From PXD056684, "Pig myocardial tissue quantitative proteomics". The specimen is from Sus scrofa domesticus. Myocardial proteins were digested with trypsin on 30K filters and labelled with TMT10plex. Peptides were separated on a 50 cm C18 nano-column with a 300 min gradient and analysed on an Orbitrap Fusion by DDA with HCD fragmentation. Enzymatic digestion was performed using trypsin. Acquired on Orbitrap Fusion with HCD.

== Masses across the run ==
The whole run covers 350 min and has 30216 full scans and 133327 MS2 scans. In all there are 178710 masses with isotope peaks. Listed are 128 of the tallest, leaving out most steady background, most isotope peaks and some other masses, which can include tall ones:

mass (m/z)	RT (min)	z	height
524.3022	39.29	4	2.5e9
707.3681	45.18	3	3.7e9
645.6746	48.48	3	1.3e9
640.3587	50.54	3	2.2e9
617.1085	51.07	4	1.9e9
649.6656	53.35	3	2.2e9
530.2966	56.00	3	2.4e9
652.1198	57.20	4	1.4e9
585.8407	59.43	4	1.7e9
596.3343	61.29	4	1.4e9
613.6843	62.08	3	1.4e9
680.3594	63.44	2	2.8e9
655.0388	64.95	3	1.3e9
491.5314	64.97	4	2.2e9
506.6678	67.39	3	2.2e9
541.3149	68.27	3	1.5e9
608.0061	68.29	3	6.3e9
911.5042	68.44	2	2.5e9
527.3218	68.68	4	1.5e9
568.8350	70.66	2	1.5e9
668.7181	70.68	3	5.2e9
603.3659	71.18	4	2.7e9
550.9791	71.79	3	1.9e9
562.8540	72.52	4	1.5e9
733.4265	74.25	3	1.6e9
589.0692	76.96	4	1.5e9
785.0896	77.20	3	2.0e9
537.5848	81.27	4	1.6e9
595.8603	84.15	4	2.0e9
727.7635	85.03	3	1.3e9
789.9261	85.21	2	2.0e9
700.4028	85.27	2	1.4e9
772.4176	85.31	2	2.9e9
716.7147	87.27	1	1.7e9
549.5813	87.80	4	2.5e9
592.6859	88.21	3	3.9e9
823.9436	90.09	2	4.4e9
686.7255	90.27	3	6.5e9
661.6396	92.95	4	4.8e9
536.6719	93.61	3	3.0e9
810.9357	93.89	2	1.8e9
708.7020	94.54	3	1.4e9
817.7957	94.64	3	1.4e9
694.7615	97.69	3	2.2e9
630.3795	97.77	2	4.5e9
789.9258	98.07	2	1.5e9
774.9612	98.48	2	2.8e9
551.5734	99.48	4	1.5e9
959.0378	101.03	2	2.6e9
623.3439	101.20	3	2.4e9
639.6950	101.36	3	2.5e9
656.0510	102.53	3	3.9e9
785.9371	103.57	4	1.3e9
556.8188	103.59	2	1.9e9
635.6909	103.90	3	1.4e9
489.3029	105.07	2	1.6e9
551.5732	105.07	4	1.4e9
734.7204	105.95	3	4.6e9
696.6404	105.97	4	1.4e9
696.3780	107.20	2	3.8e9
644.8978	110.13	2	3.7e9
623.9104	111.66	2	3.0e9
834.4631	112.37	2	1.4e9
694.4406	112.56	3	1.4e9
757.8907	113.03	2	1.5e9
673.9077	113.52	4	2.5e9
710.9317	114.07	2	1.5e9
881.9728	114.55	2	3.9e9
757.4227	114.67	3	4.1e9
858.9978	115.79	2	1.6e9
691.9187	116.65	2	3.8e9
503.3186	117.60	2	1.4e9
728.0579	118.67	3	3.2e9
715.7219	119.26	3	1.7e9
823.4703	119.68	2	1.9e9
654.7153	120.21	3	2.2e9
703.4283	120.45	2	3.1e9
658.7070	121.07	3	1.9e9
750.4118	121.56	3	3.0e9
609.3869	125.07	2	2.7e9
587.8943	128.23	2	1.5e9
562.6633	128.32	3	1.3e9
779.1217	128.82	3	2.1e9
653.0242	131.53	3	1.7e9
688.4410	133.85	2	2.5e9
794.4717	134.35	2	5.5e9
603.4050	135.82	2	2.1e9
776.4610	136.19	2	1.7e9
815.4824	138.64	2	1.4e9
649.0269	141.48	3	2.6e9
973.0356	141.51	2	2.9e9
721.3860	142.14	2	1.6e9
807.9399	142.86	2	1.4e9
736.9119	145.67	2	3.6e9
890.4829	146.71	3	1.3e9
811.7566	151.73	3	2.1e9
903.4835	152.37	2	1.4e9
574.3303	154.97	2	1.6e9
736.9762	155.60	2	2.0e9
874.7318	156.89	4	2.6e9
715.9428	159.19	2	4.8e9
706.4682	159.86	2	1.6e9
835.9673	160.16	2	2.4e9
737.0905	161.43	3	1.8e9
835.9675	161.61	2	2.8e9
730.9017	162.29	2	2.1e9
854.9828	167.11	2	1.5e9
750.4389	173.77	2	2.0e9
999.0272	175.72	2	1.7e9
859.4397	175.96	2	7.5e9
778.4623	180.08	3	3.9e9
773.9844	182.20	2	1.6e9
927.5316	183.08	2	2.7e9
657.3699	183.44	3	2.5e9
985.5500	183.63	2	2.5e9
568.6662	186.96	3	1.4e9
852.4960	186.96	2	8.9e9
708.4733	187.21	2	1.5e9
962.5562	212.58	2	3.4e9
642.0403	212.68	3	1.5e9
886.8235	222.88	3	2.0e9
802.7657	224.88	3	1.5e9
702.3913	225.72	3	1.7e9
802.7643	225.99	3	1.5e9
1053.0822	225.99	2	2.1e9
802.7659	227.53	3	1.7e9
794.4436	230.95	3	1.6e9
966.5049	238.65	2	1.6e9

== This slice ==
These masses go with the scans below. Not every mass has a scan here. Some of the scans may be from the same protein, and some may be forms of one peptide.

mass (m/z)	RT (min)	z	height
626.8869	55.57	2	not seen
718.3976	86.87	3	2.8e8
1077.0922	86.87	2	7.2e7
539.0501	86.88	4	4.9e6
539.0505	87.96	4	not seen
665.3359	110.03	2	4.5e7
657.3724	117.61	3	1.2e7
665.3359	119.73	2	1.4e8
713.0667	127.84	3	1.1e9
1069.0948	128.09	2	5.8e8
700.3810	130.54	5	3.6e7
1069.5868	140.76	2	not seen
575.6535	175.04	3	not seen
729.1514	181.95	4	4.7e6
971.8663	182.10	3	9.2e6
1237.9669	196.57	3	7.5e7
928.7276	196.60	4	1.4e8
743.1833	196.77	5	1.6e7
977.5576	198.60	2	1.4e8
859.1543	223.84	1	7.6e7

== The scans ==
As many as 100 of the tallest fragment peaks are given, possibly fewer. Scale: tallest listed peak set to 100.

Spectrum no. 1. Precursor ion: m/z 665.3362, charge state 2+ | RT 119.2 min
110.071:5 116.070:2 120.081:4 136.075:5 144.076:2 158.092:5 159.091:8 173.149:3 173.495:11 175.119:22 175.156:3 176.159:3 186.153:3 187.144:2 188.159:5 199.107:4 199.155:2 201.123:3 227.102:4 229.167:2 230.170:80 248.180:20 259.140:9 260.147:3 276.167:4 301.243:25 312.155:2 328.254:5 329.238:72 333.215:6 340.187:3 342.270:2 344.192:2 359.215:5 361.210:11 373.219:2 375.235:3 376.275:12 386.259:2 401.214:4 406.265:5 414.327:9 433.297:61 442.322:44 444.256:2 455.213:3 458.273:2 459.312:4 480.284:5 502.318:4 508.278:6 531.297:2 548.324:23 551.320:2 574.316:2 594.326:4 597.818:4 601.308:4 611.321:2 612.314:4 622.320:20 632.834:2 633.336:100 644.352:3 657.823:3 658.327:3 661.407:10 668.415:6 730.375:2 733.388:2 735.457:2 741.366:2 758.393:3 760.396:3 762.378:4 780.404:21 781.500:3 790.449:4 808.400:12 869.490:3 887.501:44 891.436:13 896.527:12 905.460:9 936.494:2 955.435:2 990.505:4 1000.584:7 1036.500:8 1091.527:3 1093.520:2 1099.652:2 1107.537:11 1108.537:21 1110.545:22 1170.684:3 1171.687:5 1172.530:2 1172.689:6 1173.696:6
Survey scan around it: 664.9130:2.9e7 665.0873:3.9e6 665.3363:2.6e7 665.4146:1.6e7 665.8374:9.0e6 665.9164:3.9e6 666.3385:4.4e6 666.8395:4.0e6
Fragment ions: 175.12: y1+; 276.17: y2+; 375.24: y3+; 361.21: b1+; 508.28: b2+; 622.32: b3+; 808.40: b4+; 955.44: b5+; 158.09: y1-NH3+; 259.14: y2-NH3+; 458.27: y4-CH4SO+; 644.35: y5-CH4SO+; 758.39: y6-CH4SO+; 905.46: y7-CH4SO+; 891.44: b5-CH4SO+; 990.51: b6-CH4SO+; 1036.50: b6-H2O+; 333.22: a1+; 480.28: a2+; 594.33: a3+; 780.40: a4+; 633.34: prec-CH4SO++; 120.08: imm. F; 159.09: imm. W; 230.17: cleaved tag
Shortlist: {"[TMT6plex]-MFNWM[Oxidation]VTR": 0.90}
From: Myosin-7 (MYH7, P79293)

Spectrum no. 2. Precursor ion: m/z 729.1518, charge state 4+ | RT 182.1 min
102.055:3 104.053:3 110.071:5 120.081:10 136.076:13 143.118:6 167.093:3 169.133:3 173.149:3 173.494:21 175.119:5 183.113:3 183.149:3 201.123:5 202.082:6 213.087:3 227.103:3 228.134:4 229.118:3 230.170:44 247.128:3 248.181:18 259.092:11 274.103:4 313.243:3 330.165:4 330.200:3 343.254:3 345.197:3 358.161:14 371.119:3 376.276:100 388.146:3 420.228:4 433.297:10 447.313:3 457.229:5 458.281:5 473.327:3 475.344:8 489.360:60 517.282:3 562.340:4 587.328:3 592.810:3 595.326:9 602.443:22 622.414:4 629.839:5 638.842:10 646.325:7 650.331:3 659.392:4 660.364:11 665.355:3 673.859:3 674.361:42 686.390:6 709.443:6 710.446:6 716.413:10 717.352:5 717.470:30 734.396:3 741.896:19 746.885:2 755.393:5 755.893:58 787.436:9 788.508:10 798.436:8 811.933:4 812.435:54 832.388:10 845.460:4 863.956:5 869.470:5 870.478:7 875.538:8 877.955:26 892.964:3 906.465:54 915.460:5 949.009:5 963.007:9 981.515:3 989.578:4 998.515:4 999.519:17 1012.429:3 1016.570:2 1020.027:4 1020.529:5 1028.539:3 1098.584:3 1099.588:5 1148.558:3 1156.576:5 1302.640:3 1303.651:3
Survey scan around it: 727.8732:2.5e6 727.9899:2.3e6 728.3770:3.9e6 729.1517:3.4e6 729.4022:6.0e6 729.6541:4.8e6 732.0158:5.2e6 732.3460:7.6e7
Fragment ions: 376.28: y1+; 489.36: y2+; 602.44: y3+; 717.47: y4+; 788.51: y5+; 875.54: y6+; 989.58: y7+; 517.28: b3+; 646.33: b4+; 832.39: b6+; 595.33: b7++; 638.84: b8++; 674.36: b9++; 755.89: b10++; 812.44: b11++; 877.96: b12++; 906.47: b13++; 963.01: b14++; 1020.03: b15++; 1156.58: b18++; 629.84: b8-H2O++; 665.36: b9-H2O++; 746.89: b10-H2O++; 201.12: internal-DL-CO; 202.08: internal-NS; 228.13: internal-LN; 229.12: internal-DL; 259.09: internal-EE; 274.10: internal-SAD; 388.15: internal-NSAD; 102.06: imm. E; 104.05: imm. M; 136.08: imm. Y; 230.17: cleaved tag; 1020.53: b15++ M+1
Shortlist: {"[TMT6plex]-GTEEADK[TMT6plex]SAYLMGLNSADLLK[TMT6plex]": 0.99}
From: Myosin-7 (MYH7, P79293)

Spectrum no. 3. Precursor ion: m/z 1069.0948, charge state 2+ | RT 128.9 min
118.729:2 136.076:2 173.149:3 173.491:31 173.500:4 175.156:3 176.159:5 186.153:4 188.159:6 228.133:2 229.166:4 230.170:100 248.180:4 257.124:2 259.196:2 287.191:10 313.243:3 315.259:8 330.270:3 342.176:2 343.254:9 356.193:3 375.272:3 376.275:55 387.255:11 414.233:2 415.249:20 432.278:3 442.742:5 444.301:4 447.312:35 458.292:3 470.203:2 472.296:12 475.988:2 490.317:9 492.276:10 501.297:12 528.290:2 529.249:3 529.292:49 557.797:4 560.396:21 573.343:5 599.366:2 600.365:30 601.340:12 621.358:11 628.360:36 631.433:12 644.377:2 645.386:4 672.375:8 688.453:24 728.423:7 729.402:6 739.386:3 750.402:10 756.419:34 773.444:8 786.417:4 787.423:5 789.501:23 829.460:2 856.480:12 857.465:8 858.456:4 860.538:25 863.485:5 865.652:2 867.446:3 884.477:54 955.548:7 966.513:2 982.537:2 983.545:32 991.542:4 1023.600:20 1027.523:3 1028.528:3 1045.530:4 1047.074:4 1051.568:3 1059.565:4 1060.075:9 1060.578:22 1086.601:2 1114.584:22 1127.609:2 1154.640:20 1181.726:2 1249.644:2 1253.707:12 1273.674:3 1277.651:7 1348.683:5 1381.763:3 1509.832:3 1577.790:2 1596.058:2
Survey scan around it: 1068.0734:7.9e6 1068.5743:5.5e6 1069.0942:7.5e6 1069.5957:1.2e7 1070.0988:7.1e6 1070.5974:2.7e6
Fragment ions: 376.28: y1+; 447.31: y2+; 560.40: y3+; 631.43: y4+; 688.45: y5+; 789.50: y6+; 860.54: y7+; 1023.60: y8+; 1154.64: y9+; 1253.71: y10+; 1381.76: y11+; 1509.83: y12+; 287.19: b1+; 415.25: b2+; 529.29: b3+; 628.36: b4+; 756.42: b5+; 884.48: b6+; 983.55: b7+; 1114.58: b8+; 1277.65: b9+; 1348.68: b10+; 1577.79: b13+; 739.39: b5-NH3+; 867.45: b6-NH3+; 966.51: b7-NH3+; 259.20: a1+; 387.26: a2+; 501.30: a3+; 600.37: a4+; 728.42: a5+; 856.48: a6+; 955.55: a7+; 1060.58: prec-NH3++; 228.13: internal-VQ; 257.12: internal-QQ; 342.18: internal-QNV; 356.19: internal-VQQ; 136.08: imm. Y; 230.17: cleaved tag
Shortlist: {"[TMT6plex]-GQNVQQVMYATGALAK[TMT6plex]": 0.99}
From: Myosin-7 (MYH7, P79293)
Likely also present: [TMT6plex]-LEEAGGATSVQIEMNK[TMT6plex], 2+, precursor 1068.07. Ions: 472.30: b2+; 490.32: y2+; 601.34: b3+; 621.36: y3+; 672.38: b4+; 750.40: y4+; 786.42: b6+; 863.49: y5+; 991.54: y6+; 1045.53: b9+

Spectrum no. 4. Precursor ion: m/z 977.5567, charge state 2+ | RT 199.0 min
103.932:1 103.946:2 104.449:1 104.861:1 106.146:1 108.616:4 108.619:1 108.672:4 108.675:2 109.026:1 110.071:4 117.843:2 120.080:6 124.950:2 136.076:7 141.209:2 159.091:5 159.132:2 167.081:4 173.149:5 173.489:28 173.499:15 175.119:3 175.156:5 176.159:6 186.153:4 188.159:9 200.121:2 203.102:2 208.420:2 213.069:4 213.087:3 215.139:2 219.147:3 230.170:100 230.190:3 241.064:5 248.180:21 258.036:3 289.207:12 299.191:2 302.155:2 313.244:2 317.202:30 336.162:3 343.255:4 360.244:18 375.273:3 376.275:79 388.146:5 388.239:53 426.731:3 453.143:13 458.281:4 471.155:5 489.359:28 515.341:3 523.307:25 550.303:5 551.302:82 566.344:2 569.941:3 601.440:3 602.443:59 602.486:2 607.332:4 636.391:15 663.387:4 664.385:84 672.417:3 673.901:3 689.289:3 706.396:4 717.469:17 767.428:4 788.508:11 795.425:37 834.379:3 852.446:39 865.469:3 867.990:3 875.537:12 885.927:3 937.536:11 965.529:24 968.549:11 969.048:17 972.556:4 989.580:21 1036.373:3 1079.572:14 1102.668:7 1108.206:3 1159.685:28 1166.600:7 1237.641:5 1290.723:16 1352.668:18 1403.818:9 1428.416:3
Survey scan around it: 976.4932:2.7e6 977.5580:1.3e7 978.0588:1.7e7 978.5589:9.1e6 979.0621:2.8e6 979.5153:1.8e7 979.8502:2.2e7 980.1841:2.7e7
Relative to scan 2, the neutral mass is about 959.48 Da lighter. Recurring here: that scan's y1+, y2+, y3+, y4+, y5+, y6+ and y7+.
Fragment ions: 376.28: y1+; 489.36: y2+; 602.44: y3+; 717.47: y4+; 788.51: y5+; 875.54: y6+; 989.58: y7+; 1102.67: y8+; 1159.69: y9+; 1290.72: y10+; 1403.82: y11+; 317.20: b1+; 388.24: b2+; 551.30: b3+; 664.39: b4+; 795.43: b5+; 852.45: b6+; 965.53: b7+; 1079.57: b8+; 1166.60: b9+; 1237.64: b10+; 1352.67: b11+; 972.56: y7-NH3+; 289.21: a1+; 360.24: a2+; 523.31: a3+; 636.39: a4+; 767.43: a5+; 937.54: a7+; 968.55: prec-H2O++; 969.05: prec-NH3++; 302.16: internal-LMG; 388.15: internal-NSAD; 136.08: imm. Y; 230.17: cleaved tag
Shortlist: {"[TMT6plex]-SAYLMGLNSADLLK[TMT6plex]": 0.99}
From: Myosin-7 (MYH7, P79293)

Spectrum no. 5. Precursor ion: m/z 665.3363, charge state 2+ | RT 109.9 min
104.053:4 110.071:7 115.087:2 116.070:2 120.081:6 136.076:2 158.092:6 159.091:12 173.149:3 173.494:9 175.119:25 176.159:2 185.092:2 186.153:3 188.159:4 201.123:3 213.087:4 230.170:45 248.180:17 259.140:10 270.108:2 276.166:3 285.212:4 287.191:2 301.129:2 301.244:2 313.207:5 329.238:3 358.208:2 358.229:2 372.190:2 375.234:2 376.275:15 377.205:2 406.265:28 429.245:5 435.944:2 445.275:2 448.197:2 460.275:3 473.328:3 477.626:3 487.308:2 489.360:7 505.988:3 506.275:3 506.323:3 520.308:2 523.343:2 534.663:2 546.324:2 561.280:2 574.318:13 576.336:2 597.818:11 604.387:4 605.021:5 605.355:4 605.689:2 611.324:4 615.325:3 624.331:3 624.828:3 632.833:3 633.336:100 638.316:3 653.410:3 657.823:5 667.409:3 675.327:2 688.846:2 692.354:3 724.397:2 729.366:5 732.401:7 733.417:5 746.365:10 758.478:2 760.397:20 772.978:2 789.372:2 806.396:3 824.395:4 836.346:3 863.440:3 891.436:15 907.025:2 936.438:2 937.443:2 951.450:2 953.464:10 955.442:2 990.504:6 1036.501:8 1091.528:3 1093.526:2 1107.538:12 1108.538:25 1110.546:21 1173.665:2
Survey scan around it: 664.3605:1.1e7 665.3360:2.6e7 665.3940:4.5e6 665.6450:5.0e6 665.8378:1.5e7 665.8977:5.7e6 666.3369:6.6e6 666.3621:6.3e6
Same precursor as scan 1, but 9 min earlier. A modification may sit on another residue here, which would move the fragments between the two sites. Shared peaks include that scan's b5+, y1+, y2+ and y3+.
Fragment ions: 175.12: y1+; 276.17: y2+; 375.23: y3+; 506.28: y4+; 692.35: y5+; 806.40: y6+; 953.46: y7+; 377.21: b1+; 638.32: b3+; 824.40: b4+; 955.44: b5+; 158.09: y1-NH3+; 259.14: y2-NH3+; 358.21: y3-NH3+; 675.33: y5-NH3+; 789.37: y6-NH3+; 936.44: y7-NH3+; 460.28: b2-CH4SO+; 574.32: b3-CH4SO+; 760.40: b4-CH4SO+; 891.44: b5-CH4SO+; 990.50: b6-CH4SO+; 1036.50: b6-H2O+; 633.34: prec-CH4SO++; 104.05: imm. M; 120.08: imm. F; 159.09: imm. W; 230.17: cleaved tag; 937.44: y7-NH3+ M+1
Shortlist: {"[TMT6plex]-M[Oxidation]FNWMVTR": 0.99}
From: Myosin-7 (MYH7, P79293)

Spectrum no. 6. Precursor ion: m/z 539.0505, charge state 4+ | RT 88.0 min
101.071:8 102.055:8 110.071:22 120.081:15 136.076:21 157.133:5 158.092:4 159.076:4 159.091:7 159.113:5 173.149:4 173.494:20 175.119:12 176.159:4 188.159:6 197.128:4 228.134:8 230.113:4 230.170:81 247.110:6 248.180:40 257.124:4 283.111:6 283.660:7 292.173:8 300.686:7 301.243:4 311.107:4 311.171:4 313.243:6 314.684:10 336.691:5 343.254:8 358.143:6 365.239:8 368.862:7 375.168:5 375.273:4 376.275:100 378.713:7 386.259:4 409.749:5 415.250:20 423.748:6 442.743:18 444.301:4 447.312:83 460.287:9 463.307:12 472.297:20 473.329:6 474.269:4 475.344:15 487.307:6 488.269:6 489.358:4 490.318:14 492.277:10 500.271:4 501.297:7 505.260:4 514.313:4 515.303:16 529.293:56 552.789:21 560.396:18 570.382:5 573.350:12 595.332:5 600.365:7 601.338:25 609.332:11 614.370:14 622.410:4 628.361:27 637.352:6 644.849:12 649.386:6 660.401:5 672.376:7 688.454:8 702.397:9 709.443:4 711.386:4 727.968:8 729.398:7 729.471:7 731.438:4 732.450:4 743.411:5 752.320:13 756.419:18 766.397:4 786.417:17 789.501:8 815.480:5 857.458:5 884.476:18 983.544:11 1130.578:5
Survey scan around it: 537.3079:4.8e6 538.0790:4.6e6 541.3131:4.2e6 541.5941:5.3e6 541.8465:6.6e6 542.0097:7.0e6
Relative to scan 3, this peptide measures about 16.00 Da heavier. Shared peaks include that scan's b5+, b6+, b7+, y1+, y2+, y3+, y5+ and y6+. Moved by the same mass: scan 3's b8+ to 1130.58.
Fragment ions: 376.28: y1+; 447.31: y2+; 560.40: y3+; 688.45: y5+; 789.50: y6+; 415.25: b2+; 529.29: b3+; 628.36: b4+; 756.42: b5+; 884.48: b6+; 983.54: b7+; 1130.58: b8+; 501.30: a3+; 600.37: a4+; 230.11: internal-ATG; 375.17: internal-QVM[Oxidation]; 101.07: imm. Q; 136.08: imm. Y; 230.17: cleaved tag
Shortlist: {"[TMT6plex]-GQNVQQVM[Oxidation]YATGALAK[TMT6plex]": 0.99}
From: Myosin-7 (MYH7, P79293)
Likely also present: [TMT6plex]-LEEAGGATSVQIEM[Oxidation]NK[TMT6plex], 4+, precursor 538.54. Ions: 472.30: b2+; 490.32: y2+; 601.34: b3+; 637.35: y3+; 672.38: b4+; 729.40: b5+; 766.40: y4+; 786.42: b6+; 857.46: b7+

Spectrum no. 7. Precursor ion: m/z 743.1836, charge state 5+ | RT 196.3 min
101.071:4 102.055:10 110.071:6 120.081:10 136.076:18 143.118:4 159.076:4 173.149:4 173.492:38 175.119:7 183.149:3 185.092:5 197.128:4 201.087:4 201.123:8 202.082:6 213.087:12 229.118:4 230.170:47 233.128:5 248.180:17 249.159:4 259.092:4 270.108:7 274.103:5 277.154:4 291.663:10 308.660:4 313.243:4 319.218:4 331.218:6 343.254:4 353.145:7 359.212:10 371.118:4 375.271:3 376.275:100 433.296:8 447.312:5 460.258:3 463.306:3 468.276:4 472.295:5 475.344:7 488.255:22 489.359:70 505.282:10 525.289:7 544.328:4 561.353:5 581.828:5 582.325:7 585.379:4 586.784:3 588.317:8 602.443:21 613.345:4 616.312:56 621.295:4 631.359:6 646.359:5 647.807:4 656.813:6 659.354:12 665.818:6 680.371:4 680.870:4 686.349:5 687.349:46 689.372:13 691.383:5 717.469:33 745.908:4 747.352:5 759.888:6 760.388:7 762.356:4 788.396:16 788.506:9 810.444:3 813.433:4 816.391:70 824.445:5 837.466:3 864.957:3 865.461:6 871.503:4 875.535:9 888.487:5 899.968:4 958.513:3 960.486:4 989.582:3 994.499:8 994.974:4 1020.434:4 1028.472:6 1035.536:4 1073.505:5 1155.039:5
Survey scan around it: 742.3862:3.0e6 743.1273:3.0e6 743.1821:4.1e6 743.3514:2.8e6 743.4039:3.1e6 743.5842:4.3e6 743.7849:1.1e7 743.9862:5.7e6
Relative to scan 2, the neutral mass is about 798.30 Da heavier. The peaks in common include that scan's y1+, y2+, y3+, y4+, y5+, y6+ and y7+. Shifted by that mass, divided by the ion's charge: scan 2's b9++ to 1073.51 (b16++ here), b10++ to 1155.04 (b17++ here).
Fragment ions: 376.28: y1+; 489.36: y2+; 602.44: y3+; 717.47: y4+; 788.51: y5+; 875.54: y6+; 989.58: y7+; 359.21: b1+; 488.26: b2+; 616.31: b3+; 687.35: b4+; 816.39: b5+; 1028.47: b7+; 1073.51: b16++; 1155.04: b17++; 331.22: a1+; 460.26: a2+; 588.32: a3+; 659.35: a4+; 788.40: a5+; 159.08: internal-GT; 185.09: internal-PD-CO; 201.09: internal-AE; 201.12: internal-DL-CO; 202.08: internal-NS; 213.09: internal-PD; 229.12: internal-DL; 249.16: internal-YL-CO; 259.09: internal-EE; 270.11: internal-PDG; 274.10: internal-DGT; 277.15: internal-YL; 544.33: internal-ADK[TMT6plex]; 631.36: internal-ADK[TMT6plex]S; 101.07: imm. Q; 102.06: imm. E; 136.08: imm. Y; 230.17: cleaved tag
Shortlist: {"[TMT6plex]-EEQAEPDGTEEADK[TMT6plex]SAYLMGLNSADLLK[TMT6plex]": 0.99}
From: Myosin-7 (MYH7, P79293)

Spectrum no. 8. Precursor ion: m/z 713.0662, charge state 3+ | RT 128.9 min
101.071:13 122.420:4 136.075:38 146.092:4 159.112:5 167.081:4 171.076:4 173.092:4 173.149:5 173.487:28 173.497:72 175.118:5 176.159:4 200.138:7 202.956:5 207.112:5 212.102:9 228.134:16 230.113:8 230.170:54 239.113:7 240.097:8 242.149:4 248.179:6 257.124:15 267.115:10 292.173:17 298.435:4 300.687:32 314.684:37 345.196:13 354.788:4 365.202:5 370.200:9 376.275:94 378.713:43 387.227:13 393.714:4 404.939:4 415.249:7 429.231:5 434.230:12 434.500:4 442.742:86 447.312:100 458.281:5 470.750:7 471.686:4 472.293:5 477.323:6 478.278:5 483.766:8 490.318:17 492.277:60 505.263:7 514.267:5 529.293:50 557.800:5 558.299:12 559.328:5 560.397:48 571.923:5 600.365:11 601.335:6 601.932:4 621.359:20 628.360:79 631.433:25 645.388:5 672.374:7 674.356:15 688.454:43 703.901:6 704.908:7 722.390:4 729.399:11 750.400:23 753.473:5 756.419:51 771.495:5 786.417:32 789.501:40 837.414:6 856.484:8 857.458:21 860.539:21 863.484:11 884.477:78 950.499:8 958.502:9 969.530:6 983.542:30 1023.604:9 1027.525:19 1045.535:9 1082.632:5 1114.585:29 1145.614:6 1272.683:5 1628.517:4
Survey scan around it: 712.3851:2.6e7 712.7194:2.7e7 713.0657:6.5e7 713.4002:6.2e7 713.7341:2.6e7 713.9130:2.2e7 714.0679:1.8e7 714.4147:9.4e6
Same neutral mass as scan 3, in a different charge state and at about the same time. Shared peaks include that scan's y1+, y2+, y3+, y4+, y5+, y6+, y7+ and y8+.
Fragment ions: 376.28: y1+; 447.31: y2+; 560.40: y3+; 631.43: y4+; 688.45: y5+; 789.50: y6+; 860.54: y7+; 1023.60: y8+; 415.25: b2+; 529.29: b3+; 628.36: b4+; 756.42: b5+; 884.48: b6+; 983.54: b7+; 1114.59: b8+; 771.50: y6-H2O+; 600.37: a4+; 856.48: a6+; 173.09: internal-AT; 200.14: internal-VQ-CO; 212.10: internal-ATG-H2O; 228.13: internal-VQ; 230.11: internal-ATG; 242.15: internal-GAL; 257.12: internal-QQ; 101.07: imm. Q; 136.08: imm. Y; 230.17: cleaved tag
Shortlist: {"[TMT6plex]-GQNVQQVMYATGALAK[TMT6plex]": 0.99}
From: Myosin-7 (MYH7, P79293)
Likely also present: [TMT6plex]-LEEAGGATSVQIEMNK[TMT6plex], 3+, precursor 712.38. Ions: 472.29: b2+; 490.32: y2+; 601.34: b3+; 621.36: y3+; 672.37: b4+; 729.40: b5+; 750.40: y4+; 786.42: b6+; 857.46: b7+; 863.48: y5+; 958.50: b8+; 1045.54: b9+

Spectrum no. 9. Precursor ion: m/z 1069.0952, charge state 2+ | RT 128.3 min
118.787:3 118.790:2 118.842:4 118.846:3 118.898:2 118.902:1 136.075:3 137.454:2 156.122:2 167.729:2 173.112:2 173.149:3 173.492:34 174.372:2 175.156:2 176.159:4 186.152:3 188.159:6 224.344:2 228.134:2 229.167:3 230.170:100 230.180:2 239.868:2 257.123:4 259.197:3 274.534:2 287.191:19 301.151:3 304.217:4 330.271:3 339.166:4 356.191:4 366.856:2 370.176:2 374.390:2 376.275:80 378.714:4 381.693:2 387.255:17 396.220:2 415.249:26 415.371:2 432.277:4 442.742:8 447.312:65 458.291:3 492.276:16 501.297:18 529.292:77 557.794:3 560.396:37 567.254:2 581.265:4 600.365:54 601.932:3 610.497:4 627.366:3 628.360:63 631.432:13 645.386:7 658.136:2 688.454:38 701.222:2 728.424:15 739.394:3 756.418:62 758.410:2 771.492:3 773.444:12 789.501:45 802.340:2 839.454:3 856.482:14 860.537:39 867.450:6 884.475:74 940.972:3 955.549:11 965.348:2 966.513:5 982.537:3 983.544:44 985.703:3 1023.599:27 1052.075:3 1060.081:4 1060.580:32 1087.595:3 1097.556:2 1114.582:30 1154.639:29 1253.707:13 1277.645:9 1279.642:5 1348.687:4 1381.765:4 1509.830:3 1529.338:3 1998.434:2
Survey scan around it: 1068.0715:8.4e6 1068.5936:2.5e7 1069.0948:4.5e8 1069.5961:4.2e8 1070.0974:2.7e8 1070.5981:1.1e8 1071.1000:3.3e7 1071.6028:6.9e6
The same precursor as scan 3. The peaks in common include that scan's y5+, y6+, y7+, y8+, y9+, y10+, y11+ and y12+.
Fragment ions: 376.28: y1+; 447.31: y2+; 560.40: y3+; 631.43: y4+; 688.45: y5+; 789.50: y6+; 860.54: y7+; 1023.60: y8+; 1154.64: y9+; 1253.71: y10+; 1381.77: y11+; 1509.83: y12+; 287.19: b1+; 415.25: b2+; 529.29: b3+; 628.36: b4+; 756.42: b5+; 884.48: b6+; 983.54: b7+; 1114.58: b8+; 1277.65: b9+; 1348.69: b10+; 771.49: y6-H2O+; 739.39: b5-NH3+; 867.45: b6-NH3+; 966.51: b7-NH3+; 1097.56: b8-NH3+; 259.20: a1+; 387.26: a2+; 501.30: a3+; 600.37: a4+; 728.42: a5+; 856.48: a6+; 955.55: a7+; 1060.08: prec-H2O++; 1060.58: prec-NH3++; 228.13: internal-VQ; 257.12: internal-QQ; 301.15: internal-ATGA; 356.19: internal-VQQ; 136.08: imm. Y; 230.17: cleaved tag
Shortlist: {"[TMT6plex]-GQNVQQVMYATGALAK[TMT6plex]": 0.99}
From: Myosin-7 (MYH7, P79293)

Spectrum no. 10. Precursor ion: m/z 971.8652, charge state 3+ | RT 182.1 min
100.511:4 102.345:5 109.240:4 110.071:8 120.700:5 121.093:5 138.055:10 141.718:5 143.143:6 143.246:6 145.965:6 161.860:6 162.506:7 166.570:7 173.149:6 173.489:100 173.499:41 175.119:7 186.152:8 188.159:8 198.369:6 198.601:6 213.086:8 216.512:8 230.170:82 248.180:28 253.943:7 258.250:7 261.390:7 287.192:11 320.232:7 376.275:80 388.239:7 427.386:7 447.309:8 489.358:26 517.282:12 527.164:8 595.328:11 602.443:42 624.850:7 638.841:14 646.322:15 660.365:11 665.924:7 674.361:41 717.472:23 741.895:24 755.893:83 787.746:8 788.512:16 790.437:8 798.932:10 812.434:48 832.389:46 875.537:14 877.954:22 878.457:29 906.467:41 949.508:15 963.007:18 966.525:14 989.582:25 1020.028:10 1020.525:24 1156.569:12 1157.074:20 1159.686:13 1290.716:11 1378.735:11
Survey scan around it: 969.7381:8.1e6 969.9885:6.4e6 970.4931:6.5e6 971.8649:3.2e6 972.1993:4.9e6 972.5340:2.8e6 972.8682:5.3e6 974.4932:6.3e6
Same neutral mass as scan 2, in a different charge state and at about the same time. Shared peaks include scan 2's b18++, y1+, y2+, y3+, y4+, y5+, y6+ and y7+.
Fragment ions: 376.28: y1+; 489.36: y2+; 602.44: y3+; 717.47: y4+; 788.51: y5+; 875.54: y6+; 989.58: y7+; 1159.69: y9+; 1290.72: y10+; 287.19: b1+; 388.24: b2+; 517.28: b3+; 646.32: b4+; 832.39: b6+; 595.33: b7++; 638.84: b8++; 674.36: b9++; 755.89: b10++; 812.43: b11++; 877.95: b12++; 906.47: b13++; 963.01: b14++; 1020.03: b15++; 1156.57: b18++; 230.17: cleaved tag; 878.46: b12++ M+1; 1020.53: b15++ M+1; 1157.07: b18++ M+1
Shortlist: {"[TMT6plex]-GTEEADK[TMT6plex]SAYLMGLNSADLLK[TMT6plex]": 0.99}
From: Myosin-7 (MYH7, P79293)

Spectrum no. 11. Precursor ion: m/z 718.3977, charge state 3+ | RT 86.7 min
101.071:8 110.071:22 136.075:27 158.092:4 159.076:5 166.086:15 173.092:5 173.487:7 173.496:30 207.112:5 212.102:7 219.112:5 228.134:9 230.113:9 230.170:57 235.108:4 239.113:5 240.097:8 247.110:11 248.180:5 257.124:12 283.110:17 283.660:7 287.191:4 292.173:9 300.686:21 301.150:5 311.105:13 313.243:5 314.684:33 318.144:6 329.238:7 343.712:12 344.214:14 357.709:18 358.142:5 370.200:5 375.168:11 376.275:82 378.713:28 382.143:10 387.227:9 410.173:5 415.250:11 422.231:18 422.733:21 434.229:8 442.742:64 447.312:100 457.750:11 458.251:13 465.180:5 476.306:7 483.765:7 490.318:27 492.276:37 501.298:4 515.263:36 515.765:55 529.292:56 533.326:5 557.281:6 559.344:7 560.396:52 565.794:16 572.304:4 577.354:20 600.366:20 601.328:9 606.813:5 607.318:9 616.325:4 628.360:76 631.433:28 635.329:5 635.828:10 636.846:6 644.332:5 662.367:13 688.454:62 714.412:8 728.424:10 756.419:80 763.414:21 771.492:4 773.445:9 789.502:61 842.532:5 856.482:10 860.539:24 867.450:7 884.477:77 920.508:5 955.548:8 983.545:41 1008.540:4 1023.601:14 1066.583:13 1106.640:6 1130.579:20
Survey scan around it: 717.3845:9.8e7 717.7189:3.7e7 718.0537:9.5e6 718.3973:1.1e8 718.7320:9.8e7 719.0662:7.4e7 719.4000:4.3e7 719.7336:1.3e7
Same neutral mass as scan 6, in a different charge state. The peaks in common include that scan's b6+, b7+, b8+, y1+, y2+, y3+, y5+ and y6+.
Fragment ions: 376.28: y1+; 447.31: y2+; 560.40: y3+; 631.43: y4+; 688.45: y5+; 789.50: y6+; 860.54: y7+; 1023.60: y8+; 763.41: y12++; 287.19: b1+; 415.25: b2+; 529.29: b3+; 628.36: b4+; 756.42: b5+; 884.48: b6+; 983.55: b7+; 1130.58: b8+; 771.49: y6-H2O+; 842.53: y7-H2O+; 1106.64: y9-CH4SO+; 867.45: b6-NH3+; 1066.58: b8-CH4SO+; 501.30: a3+; 600.37: a4+; 728.42: a5+; 856.48: a6+; 955.55: a7+; 159.08: internal-TG; 173.09: internal-AT; 207.11: internal-YA-CO; 212.10: internal-ATG-H2O; 228.13: internal-VQ; 230.11: internal-ATG; 235.11: internal-YA; 247.11: internal-VM[Oxidation]; 257.12: internal-QQ; 283.11: internal-M[Oxidation]Y-CO; 301.15: internal-ATGA; 311.11: internal-M[Oxidation]Y; 375.17: internal-QVM[Oxidation]; 382.14: internal-M[Oxidation]YA; 410.17: internal-VM[Oxidation]Y; 101.07: imm. Q; 136.08: imm. Y; 230.17: cleaved tag
Shortlist: {"[TMT6plex]-GQNVQQVM[Oxidation]YATGALAK[TMT6plex]": 0.99}
From: Myosin-7 (MYH7, P79293)

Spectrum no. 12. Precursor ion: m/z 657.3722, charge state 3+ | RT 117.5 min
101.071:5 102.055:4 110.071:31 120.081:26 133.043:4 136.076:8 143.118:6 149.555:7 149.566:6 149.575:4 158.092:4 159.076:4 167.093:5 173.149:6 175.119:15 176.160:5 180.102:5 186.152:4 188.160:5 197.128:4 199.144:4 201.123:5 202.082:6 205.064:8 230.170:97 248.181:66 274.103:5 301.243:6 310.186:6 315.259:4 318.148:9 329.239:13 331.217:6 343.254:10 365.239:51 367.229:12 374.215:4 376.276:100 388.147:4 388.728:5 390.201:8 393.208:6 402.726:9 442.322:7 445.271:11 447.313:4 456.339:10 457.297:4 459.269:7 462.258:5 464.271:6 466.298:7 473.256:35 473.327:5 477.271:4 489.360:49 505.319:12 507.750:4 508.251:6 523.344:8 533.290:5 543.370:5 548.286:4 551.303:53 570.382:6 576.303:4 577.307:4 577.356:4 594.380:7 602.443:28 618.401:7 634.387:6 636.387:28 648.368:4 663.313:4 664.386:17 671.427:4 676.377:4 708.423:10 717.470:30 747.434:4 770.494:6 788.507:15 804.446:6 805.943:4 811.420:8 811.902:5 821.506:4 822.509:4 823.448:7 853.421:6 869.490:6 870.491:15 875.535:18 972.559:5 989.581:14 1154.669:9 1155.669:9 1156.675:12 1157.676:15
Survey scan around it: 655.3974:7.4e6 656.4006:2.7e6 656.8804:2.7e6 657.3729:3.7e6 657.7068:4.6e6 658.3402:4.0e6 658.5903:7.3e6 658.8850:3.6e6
Compared with scan 4, the neutral mass is about 16.00 Da heavier. Recurring here: scan 4's b4+, y1+, y2+, y3+, y4+, y5+, y6+ and y7+. Moved by the same mass: scan 4's b5+ to 811.42.
Fragment ions: 376.28: y1+; 489.36: y2+; 602.44: y3+; 717.47: y4+; 788.51: y5+; 875.54: y6+; 989.58: y7+; 551.30: b3+; 664.39: b4+; 811.42: b5+; 770.49: y5-H2O+; 972.56: y7-NH3+; 533.29: b3-H2O+; 804.45: b6-CH4SO+; 636.39: a4+; 274.10: internal-SAD; 318.15: internal-LM[Oxidation]G; 388.15: internal-NSAD; 136.08: imm. Y; 230.17: cleaved tag
Shortlist: {"[TMT6plex]-SAYLM[Oxidation]GLNSADLLK[TMT6plex]": 0.99}
From: Myosin-7 (MYH7, P79293)

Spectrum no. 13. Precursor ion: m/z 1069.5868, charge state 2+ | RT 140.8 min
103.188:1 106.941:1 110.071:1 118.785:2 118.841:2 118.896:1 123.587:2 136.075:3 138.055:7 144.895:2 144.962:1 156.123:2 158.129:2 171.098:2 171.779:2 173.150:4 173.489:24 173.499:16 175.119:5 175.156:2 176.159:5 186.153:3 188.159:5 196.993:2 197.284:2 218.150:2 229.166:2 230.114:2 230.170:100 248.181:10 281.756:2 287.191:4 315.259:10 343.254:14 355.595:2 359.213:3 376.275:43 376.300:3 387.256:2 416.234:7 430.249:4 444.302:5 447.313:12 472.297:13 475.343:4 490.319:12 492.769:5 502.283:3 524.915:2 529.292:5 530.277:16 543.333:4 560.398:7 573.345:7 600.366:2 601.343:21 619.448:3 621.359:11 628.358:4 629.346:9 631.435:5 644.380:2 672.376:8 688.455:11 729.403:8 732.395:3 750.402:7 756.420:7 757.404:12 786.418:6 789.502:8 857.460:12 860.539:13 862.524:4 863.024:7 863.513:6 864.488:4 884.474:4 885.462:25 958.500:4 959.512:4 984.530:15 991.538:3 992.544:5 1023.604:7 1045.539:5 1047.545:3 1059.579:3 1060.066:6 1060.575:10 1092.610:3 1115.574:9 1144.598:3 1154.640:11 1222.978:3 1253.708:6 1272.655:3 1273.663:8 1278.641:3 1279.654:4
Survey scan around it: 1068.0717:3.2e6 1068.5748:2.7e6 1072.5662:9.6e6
Relative to scan 8, the neutral mass is about 0.98 Da heavier. Recurring here: that scan's y1+, y2+, y3+, y4+, y5+, y6+, y7+ and y8+. Moved by the same mass: scan 8's b2+ to 416.23, b3+ to 530.28, b4+ to 629.35, b5+ to 757.40, b6+ to 885.46.
Fragment ions: 376.28: y1+; 447.31: y2+; 560.40: y3+; 631.44: y4+; 688.46: y5+; 789.50: y6+; 860.54: y7+; 1023.60: y8+; 1154.64: y9+; 1253.71: y10+; 287.19: b1+; 416.23: b2+; 530.28: b3+; 629.35: b4+; 757.40: b5+; 885.46: b6+; 984.53: b7+; 1115.57: b8+; 1278.64: b9+; 502.28: a3+; 1060.58: prec-H2O++; 230.11: internal-ATG; 136.08: imm. Y; 230.17: cleaved tag; 1279.65: b9+ M+1
Shortlist: {"[TMT6plex]-GQ[Deamidated]NVQQVMYATGALAK[TMT6plex]": 0.90, "[TMT6plex]-GQN[Deamidated]VQQVMYATGALAK[TMT6plex]": 0.10}
From: Myosin-7 (MYH7, P79293)

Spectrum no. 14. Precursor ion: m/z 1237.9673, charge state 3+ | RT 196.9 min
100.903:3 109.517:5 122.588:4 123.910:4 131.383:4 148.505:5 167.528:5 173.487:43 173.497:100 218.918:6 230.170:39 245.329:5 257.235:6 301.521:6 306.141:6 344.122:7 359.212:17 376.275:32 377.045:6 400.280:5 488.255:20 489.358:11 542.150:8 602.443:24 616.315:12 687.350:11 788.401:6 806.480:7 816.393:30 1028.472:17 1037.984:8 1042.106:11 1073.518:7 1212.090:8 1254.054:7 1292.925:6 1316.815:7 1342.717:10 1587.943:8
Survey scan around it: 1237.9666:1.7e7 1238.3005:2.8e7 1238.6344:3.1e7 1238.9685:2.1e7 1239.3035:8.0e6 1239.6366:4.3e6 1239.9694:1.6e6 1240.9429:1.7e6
Same neutral mass as scan 7, in a different charge state. Recurring here: scan 7's b3+, b4+, b5+, b7+, b16++, y1+, y2+ and y3+.
Fragment ions: 376.28: y1+; 489.36: y2+; 602.44: y3+; 1342.72: y21++; 359.21: b1+; 488.26: b2+; 616.32: b3+; 687.35: b4+; 816.39: b5+; 1028.47: b7+; 1037.98: b15++; 1073.52: b16++; 788.40: a5+; 230.17: cleaved tag
Shortlist: {"[TMT6plex]-EEQAEPDGTEEADK[TMT6plex]SAYLMGLNSADLLK[TMT6plex]": 0.90}
From: Myosin-7 (MYH7, P79293)

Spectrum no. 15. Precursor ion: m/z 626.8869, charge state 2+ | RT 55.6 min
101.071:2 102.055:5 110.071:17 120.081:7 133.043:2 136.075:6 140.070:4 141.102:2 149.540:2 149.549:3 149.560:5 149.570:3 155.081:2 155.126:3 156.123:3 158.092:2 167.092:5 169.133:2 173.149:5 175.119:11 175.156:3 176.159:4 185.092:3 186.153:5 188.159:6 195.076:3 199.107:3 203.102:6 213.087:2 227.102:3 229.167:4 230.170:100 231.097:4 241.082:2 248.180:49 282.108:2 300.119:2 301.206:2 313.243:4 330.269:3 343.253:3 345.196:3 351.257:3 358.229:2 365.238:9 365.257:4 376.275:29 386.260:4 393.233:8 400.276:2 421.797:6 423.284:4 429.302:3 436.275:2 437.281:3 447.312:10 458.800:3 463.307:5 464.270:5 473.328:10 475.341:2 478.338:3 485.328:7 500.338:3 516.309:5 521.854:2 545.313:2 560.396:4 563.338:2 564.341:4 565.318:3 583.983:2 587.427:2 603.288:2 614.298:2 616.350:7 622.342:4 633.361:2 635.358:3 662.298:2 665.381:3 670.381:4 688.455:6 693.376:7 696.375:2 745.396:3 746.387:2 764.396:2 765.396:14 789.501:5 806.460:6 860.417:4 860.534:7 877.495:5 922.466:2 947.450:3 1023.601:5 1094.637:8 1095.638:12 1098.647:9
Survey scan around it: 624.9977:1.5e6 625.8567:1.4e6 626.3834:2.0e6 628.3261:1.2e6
Compared with scan 3, this peptide measures about 884.42 Da lighter. The peaks in common include that scan's y1+, y2+, y3+, y5+, y6+ and y7+. Moved by the same mass: that scan's b9+ to 393.23 (b1+ here), b10+ to 464.27 (b2+ here), b13+ to 693.38 (b5+ here).
Fragment ions: 376.28: y1+; 447.31: y2+; 560.40: y3+; 688.46: y5+; 789.50: y6+; 860.53: y7+; 393.23: b1+; 464.27: b2+; 565.32: b3+; 622.34: b4+; 693.38: b5+; 806.46: b6+; 877.50: b7+; 429.30: y2-H2O+; 365.24: a1+; 436.28: a2+; 665.38: a5+; 136.08: imm. Y; 230.17: cleaved tag
Shortlist: {"[TMT6plex]-YATGALAK[TMT6plex]": 0.99}
From: Myosin-7 (MYH7, P79293)

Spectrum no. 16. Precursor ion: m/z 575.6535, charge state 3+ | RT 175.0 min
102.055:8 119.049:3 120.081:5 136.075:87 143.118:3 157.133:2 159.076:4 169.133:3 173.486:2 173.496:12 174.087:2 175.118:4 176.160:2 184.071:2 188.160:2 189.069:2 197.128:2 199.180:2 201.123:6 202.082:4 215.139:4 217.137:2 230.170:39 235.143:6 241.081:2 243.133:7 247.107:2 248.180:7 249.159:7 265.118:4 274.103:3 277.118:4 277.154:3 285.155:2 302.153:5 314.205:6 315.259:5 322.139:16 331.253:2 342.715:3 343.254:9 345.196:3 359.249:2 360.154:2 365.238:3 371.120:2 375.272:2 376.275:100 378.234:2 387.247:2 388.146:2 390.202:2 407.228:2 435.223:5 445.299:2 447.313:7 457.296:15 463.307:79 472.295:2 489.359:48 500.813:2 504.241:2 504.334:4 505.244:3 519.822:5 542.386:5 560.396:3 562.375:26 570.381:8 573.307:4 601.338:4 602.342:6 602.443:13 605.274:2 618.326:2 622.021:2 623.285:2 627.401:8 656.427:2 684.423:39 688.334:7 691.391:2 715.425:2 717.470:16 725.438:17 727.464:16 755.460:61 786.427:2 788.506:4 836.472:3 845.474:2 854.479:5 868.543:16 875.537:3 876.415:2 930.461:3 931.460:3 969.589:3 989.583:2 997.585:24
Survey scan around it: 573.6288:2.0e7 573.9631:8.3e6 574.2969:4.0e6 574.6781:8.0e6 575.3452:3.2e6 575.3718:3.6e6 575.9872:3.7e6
Relative to scan 4, the neutral mass is about 229.16 Da lighter. Shared peaks include that scan's y1+, y2+, y3+, y4+, y5+, y6+ and y7+. Shifted by that mass: scan 4's b2+ to 159.08, b3+ to 322.14, b4+ to 435.22, b6+ to 623.29.
Fragment ions: 376.28: y1+; 489.36: y2+; 602.44: y3+; 717.47: y4+; 788.51: y5+; 875.54: y6+; 989.58: y7+; 159.08: b2+; 322.14: b3+; 435.22: b4+; 623.29: b6+; 359.25: y1-NH3+; 605.27: b6-H2O+; 407.23: a4+; 274.10: internal-SAD; 285.16: internal-GLN; 302.15: internal-LMG; 388.15: internal-NSAD; 136.08: imm. Y; 230.17: cleaved tag
Shortlist: {"SAYLMGLNSADLLK[TMT6plex]": 0.99}
From: Myosin-7 (MYH7, P79293)

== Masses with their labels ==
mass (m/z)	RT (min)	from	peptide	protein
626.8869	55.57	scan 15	[TMT6plex]-YATGALAK[TMT6plex]	MYH7
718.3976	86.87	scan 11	[TMT6plex]-GQNVQQVM[Oxidation]YATGALAK[TMT6plex]	MYH7
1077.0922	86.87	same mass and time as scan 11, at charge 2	[TMT6plex]-GQNVQQVM[Oxidation]YATGALAK[TMT6plex]	MYH7
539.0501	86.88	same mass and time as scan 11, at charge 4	[TMT6plex]-GQNVQQVM[Oxidation]YATGALAK[TMT6plex]	MYH7
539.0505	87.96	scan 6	[TMT6plex]-GQNVQQVM[Oxidation]YATGALAK[TMT6plex]	MYH7
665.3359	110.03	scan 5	[TMT6plex]-M[Oxidation]FNWMVTR	MYH7
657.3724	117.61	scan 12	[TMT6plex]-SAYLM[Oxidation]GLNSADLLK[TMT6plex]	MYH7
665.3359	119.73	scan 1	[TMT6plex]-MFNWM[Oxidation]VTR	MYH7
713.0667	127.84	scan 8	[TMT6plex]-GQNVQQVMYATGALAK[TMT6plex]	MYH7
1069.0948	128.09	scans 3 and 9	[TMT6plex]-GQNVQQVMYATGALAK[TMT6plex]	MYH7
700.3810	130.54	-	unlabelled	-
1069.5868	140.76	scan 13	[TMT6plex]-GQ[Deamidated]NVQQVMYATGALAK[TMT6plex] (site uncertain)	MYH7
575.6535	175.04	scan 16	SAYLMGLNSADLLK[TMT6plex]	MYH7
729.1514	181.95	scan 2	[TMT6plex]-GTEEADK[TMT6plex]SAYLMGLNSADLLK[TMT6plex]	MYH7
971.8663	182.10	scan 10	[TMT6plex]-GTEEADK[TMT6plex]SAYLMGLNSADLLK[TMT6plex]	MYH7
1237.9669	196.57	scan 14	[TMT6plex]-EEQAEPDGTEEADK[TMT6plex]SAYLMGLNSADLLK[TMT6plex]	MYH7
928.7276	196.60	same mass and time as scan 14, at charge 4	[TMT6plex]-EEQAEPDGTEEADK[TMT6plex]SAYLMGLNSADLLK[TMT6plex]	MYH7
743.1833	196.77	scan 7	[TMT6plex]-EEQAEPDGTEEADK[TMT6plex]SAYLMGLNSADLLK[TMT6plex]	MYH7
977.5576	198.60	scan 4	[TMT6plex]-SAYLMGLNSADLLK[TMT6plex]	MYH7
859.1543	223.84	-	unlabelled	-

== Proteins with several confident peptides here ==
- Scans 1, 2, 3, 4, 5, 6, 7, 8, 9, 10, 11, 12, 13, 14, 15 and 16: 6 peptides of Myosin-7 (MYH7, P79293). These scans cover residues 370-397, 414-429 and 435-442 of its 1935 residues.